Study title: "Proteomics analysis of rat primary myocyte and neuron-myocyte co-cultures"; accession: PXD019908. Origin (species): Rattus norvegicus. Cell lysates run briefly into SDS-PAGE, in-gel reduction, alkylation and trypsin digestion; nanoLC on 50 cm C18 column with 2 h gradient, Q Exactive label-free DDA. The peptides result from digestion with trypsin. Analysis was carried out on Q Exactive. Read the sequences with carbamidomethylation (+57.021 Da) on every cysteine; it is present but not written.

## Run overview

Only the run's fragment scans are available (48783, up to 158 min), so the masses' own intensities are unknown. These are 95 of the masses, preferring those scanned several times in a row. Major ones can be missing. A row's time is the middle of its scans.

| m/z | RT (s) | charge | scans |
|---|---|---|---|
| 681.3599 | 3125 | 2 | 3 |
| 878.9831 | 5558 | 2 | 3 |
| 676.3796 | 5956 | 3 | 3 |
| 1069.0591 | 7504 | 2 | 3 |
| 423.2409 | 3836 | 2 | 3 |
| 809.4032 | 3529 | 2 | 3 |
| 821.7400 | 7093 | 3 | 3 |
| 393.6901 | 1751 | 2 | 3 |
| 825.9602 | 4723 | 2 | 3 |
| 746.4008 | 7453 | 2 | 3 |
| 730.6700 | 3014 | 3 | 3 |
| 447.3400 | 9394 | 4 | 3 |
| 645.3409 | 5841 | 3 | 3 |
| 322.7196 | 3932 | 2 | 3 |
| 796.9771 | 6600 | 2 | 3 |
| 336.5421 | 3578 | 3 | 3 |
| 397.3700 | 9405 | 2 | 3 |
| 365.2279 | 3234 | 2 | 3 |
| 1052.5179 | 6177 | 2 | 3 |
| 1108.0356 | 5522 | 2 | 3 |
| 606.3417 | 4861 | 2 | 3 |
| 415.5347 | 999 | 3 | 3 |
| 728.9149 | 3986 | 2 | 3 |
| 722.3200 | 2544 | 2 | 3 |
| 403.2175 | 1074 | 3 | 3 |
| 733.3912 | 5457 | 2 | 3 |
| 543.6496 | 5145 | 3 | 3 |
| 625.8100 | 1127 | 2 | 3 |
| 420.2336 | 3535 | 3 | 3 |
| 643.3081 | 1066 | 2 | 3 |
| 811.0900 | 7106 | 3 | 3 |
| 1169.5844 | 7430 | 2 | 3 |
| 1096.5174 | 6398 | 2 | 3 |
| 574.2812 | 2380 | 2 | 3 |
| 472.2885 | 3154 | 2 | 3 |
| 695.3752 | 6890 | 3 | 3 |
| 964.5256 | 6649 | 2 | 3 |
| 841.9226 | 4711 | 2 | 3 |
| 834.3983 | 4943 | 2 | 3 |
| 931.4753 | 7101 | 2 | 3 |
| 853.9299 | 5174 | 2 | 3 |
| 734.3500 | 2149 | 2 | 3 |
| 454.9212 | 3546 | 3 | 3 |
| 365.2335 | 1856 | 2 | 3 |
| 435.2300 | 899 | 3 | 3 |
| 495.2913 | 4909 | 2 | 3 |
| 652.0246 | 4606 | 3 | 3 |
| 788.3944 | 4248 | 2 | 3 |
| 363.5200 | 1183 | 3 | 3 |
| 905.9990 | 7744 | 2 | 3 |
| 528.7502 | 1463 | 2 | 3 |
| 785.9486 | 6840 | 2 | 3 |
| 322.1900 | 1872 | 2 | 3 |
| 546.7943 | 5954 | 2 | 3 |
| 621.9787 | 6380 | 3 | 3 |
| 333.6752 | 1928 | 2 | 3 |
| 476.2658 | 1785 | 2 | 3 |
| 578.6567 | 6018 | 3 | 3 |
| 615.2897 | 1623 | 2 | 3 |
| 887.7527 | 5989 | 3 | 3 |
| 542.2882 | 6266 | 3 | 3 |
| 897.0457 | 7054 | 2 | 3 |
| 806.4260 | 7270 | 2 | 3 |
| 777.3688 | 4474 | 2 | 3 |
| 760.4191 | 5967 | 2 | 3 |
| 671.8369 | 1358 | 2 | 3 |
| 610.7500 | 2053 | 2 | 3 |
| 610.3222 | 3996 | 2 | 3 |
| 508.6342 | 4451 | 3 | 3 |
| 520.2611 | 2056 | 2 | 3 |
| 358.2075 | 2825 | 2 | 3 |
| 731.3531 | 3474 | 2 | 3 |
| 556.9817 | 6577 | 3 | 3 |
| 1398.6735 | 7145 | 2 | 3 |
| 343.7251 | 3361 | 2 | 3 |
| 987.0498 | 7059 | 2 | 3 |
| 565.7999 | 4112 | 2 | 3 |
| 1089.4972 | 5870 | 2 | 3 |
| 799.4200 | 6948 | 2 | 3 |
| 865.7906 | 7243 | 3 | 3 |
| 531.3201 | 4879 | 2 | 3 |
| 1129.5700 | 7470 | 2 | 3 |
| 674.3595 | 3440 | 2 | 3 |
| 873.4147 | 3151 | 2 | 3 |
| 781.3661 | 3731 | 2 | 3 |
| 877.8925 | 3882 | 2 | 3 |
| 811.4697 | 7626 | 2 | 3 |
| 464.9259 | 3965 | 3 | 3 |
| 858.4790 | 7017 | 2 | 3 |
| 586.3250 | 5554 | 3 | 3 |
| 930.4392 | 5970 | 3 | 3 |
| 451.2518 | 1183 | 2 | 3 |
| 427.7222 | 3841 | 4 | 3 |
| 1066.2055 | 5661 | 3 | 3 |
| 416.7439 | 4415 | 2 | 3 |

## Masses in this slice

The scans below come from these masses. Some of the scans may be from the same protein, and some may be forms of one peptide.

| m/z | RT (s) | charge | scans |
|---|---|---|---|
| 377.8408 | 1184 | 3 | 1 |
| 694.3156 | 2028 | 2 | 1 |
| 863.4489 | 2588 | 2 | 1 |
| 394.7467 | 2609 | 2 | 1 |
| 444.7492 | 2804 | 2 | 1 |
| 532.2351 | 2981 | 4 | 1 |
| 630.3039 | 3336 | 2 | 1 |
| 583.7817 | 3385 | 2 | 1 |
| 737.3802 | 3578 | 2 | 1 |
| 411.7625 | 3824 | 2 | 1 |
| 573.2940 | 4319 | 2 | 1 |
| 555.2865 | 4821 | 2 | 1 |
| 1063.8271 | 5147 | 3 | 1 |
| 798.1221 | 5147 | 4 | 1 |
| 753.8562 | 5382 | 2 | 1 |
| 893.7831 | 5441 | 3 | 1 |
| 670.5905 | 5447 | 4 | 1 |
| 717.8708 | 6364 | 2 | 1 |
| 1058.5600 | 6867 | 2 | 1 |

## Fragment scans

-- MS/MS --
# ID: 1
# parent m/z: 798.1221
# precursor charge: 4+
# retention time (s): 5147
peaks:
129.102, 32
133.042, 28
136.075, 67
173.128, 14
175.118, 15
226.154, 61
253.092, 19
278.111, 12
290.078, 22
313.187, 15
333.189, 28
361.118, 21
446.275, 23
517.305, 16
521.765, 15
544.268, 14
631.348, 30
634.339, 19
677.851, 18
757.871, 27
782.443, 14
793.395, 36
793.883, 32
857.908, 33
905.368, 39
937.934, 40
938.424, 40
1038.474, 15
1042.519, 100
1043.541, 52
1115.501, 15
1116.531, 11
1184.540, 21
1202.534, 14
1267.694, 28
Leading candidate: YNDFLHDPLSLCEACSPKPNAENAISAR
Estimated probability: 99%
Source protein: Putative phospholipase B-like 2 (Plbd2, Q4QQW8)
Annotated peaks: imm(C(cam)) at 133.042; imm(Y) at 136.075; y1 at 175.118; internal PK at 226.154; internal HD at 253.092; b2 at 278.111; internal CE at 290.078; internal SPK at 313.187; y3 at 333.189; internal CEA at 361.118; y4 at 446.275; y5 at 517.305; y10++ at 521.765; y6 at 631.348; y12++ at 634.339; y13++ at 677.851; y14++ at 757.871; y15++ at 793.395; parent-NH3++++ at 793.883; y16++ at 857.908; b7 at 905.368; y17++ at 937.934; y10 at 1042.519; b9 at 1115.501; b10-H2O at 1184.540; b10 at 1202.534; y12 at 1267.694

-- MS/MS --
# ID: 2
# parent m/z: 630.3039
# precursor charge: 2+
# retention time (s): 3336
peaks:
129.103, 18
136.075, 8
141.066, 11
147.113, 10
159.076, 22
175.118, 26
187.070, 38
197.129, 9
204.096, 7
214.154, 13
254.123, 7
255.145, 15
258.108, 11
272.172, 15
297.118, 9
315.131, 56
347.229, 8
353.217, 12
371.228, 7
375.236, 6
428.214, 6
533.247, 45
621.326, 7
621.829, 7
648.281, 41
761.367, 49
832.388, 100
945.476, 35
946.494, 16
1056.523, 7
Leading candidate: GEQIALDCTPR
Estimated probability: 99%
Source protein: Basal cell adhesion molecule (Bcam, Q9ESS6)
Annotated peaks: a2 at 159.076; y1 at 175.118; b2 at 187.070; y2-NH3 at 255.145; internal EQ at 258.108; y2 at 272.172; b3-H2O at 297.118; b3 at 315.131; b4 at 428.214; y4 at 533.247; y5 at 648.281; y6 at 761.367; y7 at 832.388; y8 at 945.476; y9-NH3 at 1056.523

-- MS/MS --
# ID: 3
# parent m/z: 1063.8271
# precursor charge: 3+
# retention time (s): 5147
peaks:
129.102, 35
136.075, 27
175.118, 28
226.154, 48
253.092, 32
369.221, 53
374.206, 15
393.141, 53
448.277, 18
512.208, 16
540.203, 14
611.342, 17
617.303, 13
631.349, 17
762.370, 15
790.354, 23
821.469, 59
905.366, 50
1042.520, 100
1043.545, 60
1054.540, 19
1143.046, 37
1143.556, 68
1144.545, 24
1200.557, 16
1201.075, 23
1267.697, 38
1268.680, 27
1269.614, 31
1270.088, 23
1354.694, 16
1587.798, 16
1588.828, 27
Same neutral mass as scan 1, at another charge and at about the same time. Shared peaks include scan 1's b7, y1, y6 and y10.
Leading candidate: YNDFLHDPLSLCEACSPKPNAENAISAR
Estimated probability: 90%
Source protein: Putative phospholipase B-like 2 (Plbd2, Q4QQW8)
Annotated peaks: imm(Y) at 136.075; y1 at 175.118; b3 at 393.141; a4 at 512.208; b4 at 540.203; y6 at 631.349; b6 at 790.354; b7 at 905.366; y10 at 1042.520; y21++ at 1143.046; y21++ M+1 at 1143.556; y22++ at 1200.557; y13 at 1354.694

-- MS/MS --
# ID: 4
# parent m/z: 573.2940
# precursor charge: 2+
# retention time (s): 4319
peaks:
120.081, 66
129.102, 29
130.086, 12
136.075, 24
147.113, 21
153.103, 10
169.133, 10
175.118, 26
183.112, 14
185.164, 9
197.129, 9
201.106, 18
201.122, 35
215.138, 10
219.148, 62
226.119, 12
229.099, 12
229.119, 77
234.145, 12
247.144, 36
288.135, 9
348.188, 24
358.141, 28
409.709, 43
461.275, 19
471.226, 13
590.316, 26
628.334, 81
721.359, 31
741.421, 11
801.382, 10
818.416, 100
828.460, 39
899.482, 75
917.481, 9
Leading candidate: LDVPMELNSK
Estimated probability: 99%
Source protein: Basal cell adhesion molecule (Bcam, Q9ESS6)
Annotated peaks: y1-H2O at 129.102; y1-NH3 at 130.086; y1 at 147.113; internal VP-CO at 169.133; internal VP at 197.129; internal PM-CO at 201.106; a2 at 201.122; internal PM at 229.099; b2 at 229.119; y2 at 234.145; y3 at 348.188; internal PME at 358.141; y7++ at 409.709; y4 at 461.275; internal PMEL at 471.226; y5 at 590.316; y6 at 721.359; y7-NH3 at 801.382; y7 at 818.416; y8 at 917.481

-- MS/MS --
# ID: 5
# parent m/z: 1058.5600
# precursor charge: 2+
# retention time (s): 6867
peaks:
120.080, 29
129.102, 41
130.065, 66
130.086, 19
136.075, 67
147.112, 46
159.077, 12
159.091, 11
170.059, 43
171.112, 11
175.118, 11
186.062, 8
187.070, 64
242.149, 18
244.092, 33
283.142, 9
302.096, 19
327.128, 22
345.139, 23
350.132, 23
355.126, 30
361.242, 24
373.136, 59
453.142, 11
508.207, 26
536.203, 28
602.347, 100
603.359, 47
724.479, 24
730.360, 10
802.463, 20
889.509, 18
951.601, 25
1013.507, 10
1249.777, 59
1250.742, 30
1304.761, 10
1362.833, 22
Leading candidate: unknown

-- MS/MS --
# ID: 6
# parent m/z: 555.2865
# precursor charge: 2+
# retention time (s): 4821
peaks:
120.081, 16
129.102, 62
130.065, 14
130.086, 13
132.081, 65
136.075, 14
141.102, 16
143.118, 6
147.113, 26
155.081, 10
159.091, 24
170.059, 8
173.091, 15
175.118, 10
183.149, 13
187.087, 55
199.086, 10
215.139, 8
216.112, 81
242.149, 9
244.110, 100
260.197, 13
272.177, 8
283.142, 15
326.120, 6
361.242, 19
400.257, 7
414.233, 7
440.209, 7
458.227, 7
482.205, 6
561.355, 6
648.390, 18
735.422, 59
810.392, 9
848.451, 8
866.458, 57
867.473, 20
Leading candidate: GWMSSSLTLK
Estimated probability: 99%
Source protein: Basal cell adhesion molecule (Bcam, Q9ESS6)
Annotated peaks: y1-H2O at 129.102; y1-NH3 at 130.086; y1 at 147.113; imm(W) at 159.091; internal LT at 215.139; a2 at 216.112; b2 at 244.110; y2 at 260.197; y5-H2O++ at 272.177; y3 at 361.242; y5 at 561.355; y6 at 648.390; y7 at 735.422; y8-H2O at 848.451; y8 at 866.458

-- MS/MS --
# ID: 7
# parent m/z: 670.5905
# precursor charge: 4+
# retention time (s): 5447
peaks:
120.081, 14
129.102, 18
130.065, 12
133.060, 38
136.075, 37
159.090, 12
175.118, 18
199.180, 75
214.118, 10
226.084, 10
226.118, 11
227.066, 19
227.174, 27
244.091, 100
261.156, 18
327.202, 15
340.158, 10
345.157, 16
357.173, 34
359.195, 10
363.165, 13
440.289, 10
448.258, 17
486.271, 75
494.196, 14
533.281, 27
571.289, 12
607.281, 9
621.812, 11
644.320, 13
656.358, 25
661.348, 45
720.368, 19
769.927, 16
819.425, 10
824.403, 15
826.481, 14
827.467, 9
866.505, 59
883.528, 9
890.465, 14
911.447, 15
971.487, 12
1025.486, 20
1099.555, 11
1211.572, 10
Leading candidate: LLPGSHDLLVAHNTWNSYQNMLR
Estimated probability: 90%
Source protein: Putative phospholipase B-like 2 (Plbd2, Q4QQW8)
Annotated peaks: imm(Y) at 136.075; imm(W) at 159.090; y1 at 175.118; a2 at 199.180; b2 at 227.174; y4 at 533.281; internal PGSHDL at 607.281; y5-NH3 at 644.320; y5 at 661.348; b7 at 720.368; b15-NH3++ at 819.425; y6 at 824.403; y7 at 911.447; y16-H2O++ at 971.487; y8 at 1025.486; y9 at 1211.572

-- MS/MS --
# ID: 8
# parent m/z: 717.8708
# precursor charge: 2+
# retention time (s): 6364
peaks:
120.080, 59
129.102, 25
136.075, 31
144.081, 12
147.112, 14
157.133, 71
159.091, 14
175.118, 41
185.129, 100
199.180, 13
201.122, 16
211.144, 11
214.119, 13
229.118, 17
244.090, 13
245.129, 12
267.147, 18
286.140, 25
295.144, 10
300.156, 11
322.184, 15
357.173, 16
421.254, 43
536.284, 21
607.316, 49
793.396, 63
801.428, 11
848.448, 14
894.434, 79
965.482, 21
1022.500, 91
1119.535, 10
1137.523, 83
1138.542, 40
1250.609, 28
Leading candidate: LALDGATWADVFR
Estimated probability: 99%
Source protein: Putative phospholipase B-like 2 (Plbd2, Q4QQW8)
Annotated peaks: imm(F) at 120.080; a2 at 157.133; imm(W) at 159.091; y1 at 175.118; b2 at 185.129; internal LD-CO at 201.122; internal LD at 229.118; internal DGA at 244.090; internal LDG at 286.140; internal ALD at 300.156; y2 at 322.184; internal ALDG at 357.173; y3 at 421.254; y4 at 536.284; y5 at 607.316; y6 at 793.396; y7 at 894.434; y8 at 965.482; y9 at 1022.500; y10 at 1137.523; y11 at 1250.609

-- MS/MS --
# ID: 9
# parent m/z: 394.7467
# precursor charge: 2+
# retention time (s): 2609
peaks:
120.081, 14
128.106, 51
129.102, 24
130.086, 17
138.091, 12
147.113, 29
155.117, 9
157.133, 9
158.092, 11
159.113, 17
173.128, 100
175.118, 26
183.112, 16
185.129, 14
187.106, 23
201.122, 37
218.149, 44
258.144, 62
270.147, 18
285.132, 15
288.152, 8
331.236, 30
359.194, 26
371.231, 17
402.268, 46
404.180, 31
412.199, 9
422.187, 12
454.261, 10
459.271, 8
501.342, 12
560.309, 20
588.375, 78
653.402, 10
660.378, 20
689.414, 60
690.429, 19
Leading candidate: VTSVALAK
Estimated probability: 99%
Source protein: Putative phospholipase B-like 2 (Plbd2, Q4QQW8)
Annotated peaks: y1-H2O at 129.102; y1-NH3 at 130.086; y1 at 147.113; internal AL-CO at 157.133; internal SV-CO at 159.113; a2 at 173.128; b2-H2O at 183.112; internal AL at 185.129; internal SV at 187.106; b2 at 201.122; y2 at 218.149; internal SVA at 258.144; b3-H2O at 270.147; b3 at 288.152; y3 at 331.236; internal TSVA at 359.194; y4 at 402.268; y5 at 501.342; y6 at 588.375; y7 at 689.414

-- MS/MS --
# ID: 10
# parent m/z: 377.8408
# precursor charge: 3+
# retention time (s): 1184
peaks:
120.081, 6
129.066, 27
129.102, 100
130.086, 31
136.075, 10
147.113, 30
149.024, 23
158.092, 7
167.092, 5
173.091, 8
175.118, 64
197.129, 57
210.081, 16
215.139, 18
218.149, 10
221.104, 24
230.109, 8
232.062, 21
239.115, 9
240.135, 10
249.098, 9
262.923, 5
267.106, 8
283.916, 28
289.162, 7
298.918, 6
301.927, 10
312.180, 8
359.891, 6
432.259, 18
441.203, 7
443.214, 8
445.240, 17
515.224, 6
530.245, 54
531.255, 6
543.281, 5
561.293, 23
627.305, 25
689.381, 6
Leading candidate: EHTHPSMHR
Estimated probability: 99%
Source protein: Son of sevenless homolog 1 (Drosophila) (Sos1, A6H9Q3)
Annotated peaks: y1-NH3 at 158.092; y1 at 175.118; a2 at 239.115; b2-H2O at 249.098; b2 at 267.106; y2 at 312.180; y3 at 443.214; y4 at 530.245; y5 at 627.305

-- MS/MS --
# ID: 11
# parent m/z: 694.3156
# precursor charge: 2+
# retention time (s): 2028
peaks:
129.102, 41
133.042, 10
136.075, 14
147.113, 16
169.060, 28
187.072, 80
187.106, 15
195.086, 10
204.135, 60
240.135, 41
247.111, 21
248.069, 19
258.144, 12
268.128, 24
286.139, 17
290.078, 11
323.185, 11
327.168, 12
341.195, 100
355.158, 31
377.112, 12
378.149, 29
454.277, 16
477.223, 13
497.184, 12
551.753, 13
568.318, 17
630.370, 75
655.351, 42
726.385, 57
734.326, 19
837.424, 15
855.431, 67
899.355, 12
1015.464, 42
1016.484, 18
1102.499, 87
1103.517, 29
Leading candidate: EGVSCEASNIHGK
Estimated probability: 99%
Source protein: Basal cell adhesion molecule (Bcam, Q9ESS6)
Annotated peaks: y1-H2O at 129.102; imm(C(cam)) at 133.042; y1 at 147.113; b2-H2O at 169.060; b2 at 187.072; y2-NH3 at 187.106; internal HG at 195.086; y2 at 204.135; internal SC at 248.069; a3 at 258.144; b3-H2O at 268.128; b3 at 286.139; internal CE at 290.078; y3-H2O at 323.185; y3 at 341.195; b4-H2O at 355.158; internal SCE at 377.112; y4 at 454.277; y10++ at 551.753; y5 at 568.318; y6 at 655.351; y7 at 726.385; y8-H2O at 837.424; y8 at 855.431; y9 at 1015.464; y10 at 1102.499

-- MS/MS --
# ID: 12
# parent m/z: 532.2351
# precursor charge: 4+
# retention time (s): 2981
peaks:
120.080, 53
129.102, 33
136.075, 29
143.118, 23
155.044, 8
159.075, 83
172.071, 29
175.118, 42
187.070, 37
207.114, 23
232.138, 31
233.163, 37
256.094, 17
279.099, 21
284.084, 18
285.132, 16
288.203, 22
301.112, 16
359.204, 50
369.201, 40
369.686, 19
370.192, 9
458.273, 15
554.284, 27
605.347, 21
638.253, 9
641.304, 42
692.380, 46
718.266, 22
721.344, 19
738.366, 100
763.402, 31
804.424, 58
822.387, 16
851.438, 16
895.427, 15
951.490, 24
Leading candidate: DASFHCAAHYDLPSGQHGR
Estimated probability: 99%
Source protein: Basal cell adhesion molecule (Bcam, Q9ESS6)
Annotated peaks: imm(F) at 120.080; imm(Y) at 136.075; a2 at 159.075; y1 at 175.118; b2 at 187.070; y2 at 232.138; b3-H2O at 256.094; internal YD at 279.099; y3 at 369.201; y7++ at 369.686; y5 at 554.284; b11++ at 638.253; y6 at 641.304; b6 at 718.266; y7-NH3 at 721.344; y7 at 738.366; y8 at 851.438

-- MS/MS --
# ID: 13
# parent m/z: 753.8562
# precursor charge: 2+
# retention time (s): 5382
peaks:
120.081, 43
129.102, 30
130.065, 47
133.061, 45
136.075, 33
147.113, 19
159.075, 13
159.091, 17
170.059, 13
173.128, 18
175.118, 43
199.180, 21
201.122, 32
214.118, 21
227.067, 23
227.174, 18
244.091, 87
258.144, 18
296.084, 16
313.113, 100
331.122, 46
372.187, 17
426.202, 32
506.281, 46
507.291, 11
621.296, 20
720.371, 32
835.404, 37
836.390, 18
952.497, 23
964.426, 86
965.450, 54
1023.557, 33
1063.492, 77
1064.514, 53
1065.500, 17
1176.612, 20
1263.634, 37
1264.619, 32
Leading candidate: DQSLVEDVDTMVR
Estimated probability: 99%
Source protein: Putative phospholipase B-like 2 (Plbd2, Q4QQW8)
Annotated peaks: internal SL-CO at 173.128; y1 at 175.118; internal SL at 201.122; b2-NH3 at 227.067; b2 at 244.091; b3-H2O at 313.113; b3 at 331.122; b4-H2O at 426.202; y4 at 506.281; y5 at 621.296; y6 at 720.371; y7 at 835.404; y8 at 964.426; y9 at 1063.492; y10 at 1176.612; y11 at 1263.634

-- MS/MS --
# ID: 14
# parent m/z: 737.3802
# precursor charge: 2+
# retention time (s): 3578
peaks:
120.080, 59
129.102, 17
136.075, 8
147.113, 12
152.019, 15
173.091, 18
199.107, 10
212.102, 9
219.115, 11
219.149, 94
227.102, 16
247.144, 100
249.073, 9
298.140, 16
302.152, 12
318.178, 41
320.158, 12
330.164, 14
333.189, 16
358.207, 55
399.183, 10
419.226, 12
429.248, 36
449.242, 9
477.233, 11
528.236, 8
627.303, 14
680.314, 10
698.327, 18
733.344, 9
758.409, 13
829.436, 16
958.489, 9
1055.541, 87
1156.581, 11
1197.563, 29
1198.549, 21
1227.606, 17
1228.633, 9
Leading candidate: VFATPEATEVAPNK
Estimated probability: 99%
Source protein: Basal cell adhesion molecule (Bcam, Q9ESS6)
Annotated peaks: imm(F) at 120.080; y1-H2O at 129.102; y1 at 147.113; internal AT at 173.091; internal TP at 199.107; internal PN at 212.102; a2 at 219.149; internal PE at 227.102; b2 at 247.144; internal PEA at 298.140; internal FAT-H2O at 302.152; b3 at 318.178; internal FAT at 320.158; internal TEV at 330.164; y3 at 358.207; b4 at 419.226; y4 at 429.248; b6-H2O at 627.303; y7 at 758.409; y8 at 829.436; y9 at 958.489; y10 at 1055.541; y11 at 1156.581; y12 at 1227.606

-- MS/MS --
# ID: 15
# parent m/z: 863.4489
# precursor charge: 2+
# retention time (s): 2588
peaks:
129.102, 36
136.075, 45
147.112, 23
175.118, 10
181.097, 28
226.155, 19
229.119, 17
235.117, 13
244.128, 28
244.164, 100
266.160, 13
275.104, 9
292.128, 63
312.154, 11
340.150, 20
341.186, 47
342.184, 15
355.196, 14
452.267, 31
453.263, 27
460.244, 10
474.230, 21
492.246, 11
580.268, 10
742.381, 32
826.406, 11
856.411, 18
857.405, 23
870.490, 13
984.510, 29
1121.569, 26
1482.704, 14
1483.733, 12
Leading candidate: YQLSIHKNPNASEPK
Estimated probability: 99%
Source protein: Sodium/potassium-transporting ATPase subunit alpha-1 (Atp1a1, P06685)
Annotated peaks: y1-H2O at 129.102; imm(Y) at 136.075; y1 at 147.112; y2-H2O at 226.155; y2 at 244.164; internal HK at 266.160; b2-NH3 at 275.104; b2 at 292.128; y3-H2O at 355.196; y4 at 460.244; b4-H2O at 474.230; b4 at 492.246; b6 at 742.381; y8 at 856.411; b7 at 870.490; b8 at 984.510; y10 at 1121.569

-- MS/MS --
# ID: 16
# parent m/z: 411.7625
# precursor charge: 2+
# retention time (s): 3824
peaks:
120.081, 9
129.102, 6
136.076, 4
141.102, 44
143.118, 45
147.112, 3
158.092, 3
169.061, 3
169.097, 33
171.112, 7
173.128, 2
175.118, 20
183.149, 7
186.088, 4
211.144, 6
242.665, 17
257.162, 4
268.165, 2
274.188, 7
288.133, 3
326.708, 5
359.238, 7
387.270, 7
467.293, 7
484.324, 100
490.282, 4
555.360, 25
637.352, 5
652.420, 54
Leading candidate: GLPAPIVR
Estimated probability: 99%
Source protein: Basal cell adhesion molecule (Bcam, Q9ESS6)
Annotated peaks: internal PA-CO at 141.102; a2 at 143.118; y1-NH3 at 158.092; internal PA at 169.097; b2 at 171.112; y1 at 175.118; internal LP-CO at 183.149; internal LP at 211.144; y4++ at 242.665; y2-NH3 at 257.162; b3 at 268.165; y2 at 274.188; y6++ at 326.708; y3 at 387.270; y4-NH3 at 467.293; y4 at 484.324; y5 at 555.360; y6 at 652.420

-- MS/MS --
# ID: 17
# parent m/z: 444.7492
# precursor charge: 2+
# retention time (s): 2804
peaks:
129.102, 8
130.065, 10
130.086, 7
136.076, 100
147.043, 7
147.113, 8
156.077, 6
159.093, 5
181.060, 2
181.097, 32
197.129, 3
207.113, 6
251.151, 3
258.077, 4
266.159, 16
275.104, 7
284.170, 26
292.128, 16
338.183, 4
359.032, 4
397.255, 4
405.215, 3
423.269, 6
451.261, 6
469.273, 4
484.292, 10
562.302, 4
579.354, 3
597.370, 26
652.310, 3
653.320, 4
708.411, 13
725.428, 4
Compared with scan 15, the neutral mass is about 837.40 Da lighter. Shared peaks include scan 15's b2 and y1. Shifted by that mass: that scan's y10 to 284.170 (y2 here).
Leading candidate: YQLSIHK
Estimated probability: 99%
Source protein: Sodium/potassium-transporting ATPase subunit alpha-1 (Atp1a1, P06685)
Annotated peaks: y1-H2O at 129.102; y1-NH3 at 130.086; imm(Y) at 136.076; y1 at 147.113; internal IH at 251.151; y2-H2O at 266.159; b2-NH3 at 275.104; y2 at 284.170; b2 at 292.128; internal SIH at 338.183; y3 at 397.255; b3 at 405.215; y4 at 484.292; y5-H2O at 579.354; y5 at 597.370; y6-NH3 at 708.411; y6 at 725.428

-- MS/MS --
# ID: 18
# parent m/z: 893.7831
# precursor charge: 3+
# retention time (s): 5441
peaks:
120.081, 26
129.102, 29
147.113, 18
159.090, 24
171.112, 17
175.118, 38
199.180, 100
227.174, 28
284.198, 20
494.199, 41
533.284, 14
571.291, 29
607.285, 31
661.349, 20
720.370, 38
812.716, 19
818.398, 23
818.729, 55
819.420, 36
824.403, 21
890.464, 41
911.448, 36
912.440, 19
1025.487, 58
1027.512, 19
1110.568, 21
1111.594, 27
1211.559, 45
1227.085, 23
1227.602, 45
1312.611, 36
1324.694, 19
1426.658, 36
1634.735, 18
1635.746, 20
Same neutral mass as scan 7, at another charge and at about the same time. The peaks in common include that scan's b7, y1, y4, y5, y6, y7, y8 and y9.
Leading candidate: LLPGSHDLLVAHNTWNSYQNMLR
Estimated probability: 99%
Source protein: Putative phospholipase B-like 2 (Plbd2, Q4QQW8)
Annotated peaks: imm(W) at 159.090; internal VA at 171.112; y1 at 175.118; a2 at 199.180; b2 at 227.174; internal LVA at 284.198; internal PGSHD at 494.199; y4 at 533.284; internal PGSHDL at 607.285; y5 at 661.349; b7 at 720.370; y21+++ at 818.398; y21+++ M+1 at 818.729; b15-NH3++ at 819.420; y6 at 824.403; y7 at 911.448; y8 at 1025.487; y9 at 1211.559; y21++ at 1227.085; y10 at 1312.611; y11 at 1426.658; y13 at 1634.735; y13 M+1 at 1635.746

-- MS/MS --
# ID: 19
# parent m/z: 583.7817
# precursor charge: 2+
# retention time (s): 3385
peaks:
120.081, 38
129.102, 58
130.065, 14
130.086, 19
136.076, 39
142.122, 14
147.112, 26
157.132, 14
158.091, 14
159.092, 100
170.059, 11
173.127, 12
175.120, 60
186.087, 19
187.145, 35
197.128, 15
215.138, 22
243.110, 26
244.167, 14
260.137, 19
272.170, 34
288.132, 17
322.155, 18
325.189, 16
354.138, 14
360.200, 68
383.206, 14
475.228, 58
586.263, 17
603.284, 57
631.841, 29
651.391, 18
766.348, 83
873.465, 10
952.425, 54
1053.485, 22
Leading candidate: ITWYQN(+0.98)GQR
Estimated probability: 99%
Source protein: Basal cell adhesion molecule (Bcam, Q9ESS6)
Annotated peaks: imm(Y) at 136.076; y1-NH3 at 158.091; imm(W) at 159.092; y1 at 175.120; internal GQ at 186.087; a2 at 187.145; b2-H2O at 197.128; b2 at 215.138; y3 at 360.200; b3-H2O at 383.206; y4 at 475.228; y5-NH3 at 586.263; y5 at 603.284; y6 at 766.348; y7 at 952.425; y8 at 1053.485

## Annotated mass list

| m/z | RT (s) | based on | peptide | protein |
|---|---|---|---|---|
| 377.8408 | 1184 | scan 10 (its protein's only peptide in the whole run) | EHTHPSMHR | Sos1 (rests on one peptide) |
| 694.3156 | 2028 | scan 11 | EGVSCEASNIHGK | Bcam |
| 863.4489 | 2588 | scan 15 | YQLSIHKNPNASEPK | Atp1a1 |
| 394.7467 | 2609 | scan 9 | VTSVALAK | Plbd2 |
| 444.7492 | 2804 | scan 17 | YQLSIHK | Atp1a1 |
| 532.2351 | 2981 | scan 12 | DASFHCAAHYDLPSGQHGR | Bcam |
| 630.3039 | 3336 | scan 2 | GEQIALDCTPR | Bcam |
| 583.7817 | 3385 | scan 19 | ITWYQN(+0.98)GQR | Bcam |
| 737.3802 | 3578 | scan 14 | VFATPEATEVAPNK | Bcam |
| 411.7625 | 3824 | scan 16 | GLPAPIVR | Bcam |
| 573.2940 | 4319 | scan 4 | LDVPMELNSK | Bcam |
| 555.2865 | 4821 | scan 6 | GWMSSSLTLK | Bcam |
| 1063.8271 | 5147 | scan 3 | YNDFLHDPLSLCEACSPKPNAENAISAR | Plbd2 |
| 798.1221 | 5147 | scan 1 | YNDFLHDPLSLCEACSPKPNAENAISAR | Plbd2 |
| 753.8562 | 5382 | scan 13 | DQSLVEDVDTMVR | Plbd2 |
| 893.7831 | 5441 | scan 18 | LLPGSHDLLVAHNTWNSYQNMLR | Plbd2 |
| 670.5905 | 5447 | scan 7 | LLPGSHDLLVAHNTWNSYQNMLR | Plbd2 |
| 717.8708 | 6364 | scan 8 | LALDGATWADVFR | Plbd2 |
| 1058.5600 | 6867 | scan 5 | no label | - |

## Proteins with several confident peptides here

- Scans 1, 3, 7, 8, 9, 13 and 18: 5 peptides of Putative phospholipase B-like 2 (Plbd2, Q4QQW8). These scans cover residues 246-268, 351-363, 461-473, 477-504 and 531-538 of its 585 residues.
- Scans 2, 4, 6, 11, 12, 14, 16 and 19: 8 peptides of Basal cell adhesion molecule (Bcam, Q9ESS6). These scans cover residues 40-50, 137-150, 177-195, 226-244, 383-390, 497-506 and 514-526 of its 624 residues.
- Scans 15 and 17: 2 peptides of Sodium/potassium-transporting ATPase subunit alpha-1 (Atp1a1, P06685). These scans cover residues 488-502 of its 1023 residues.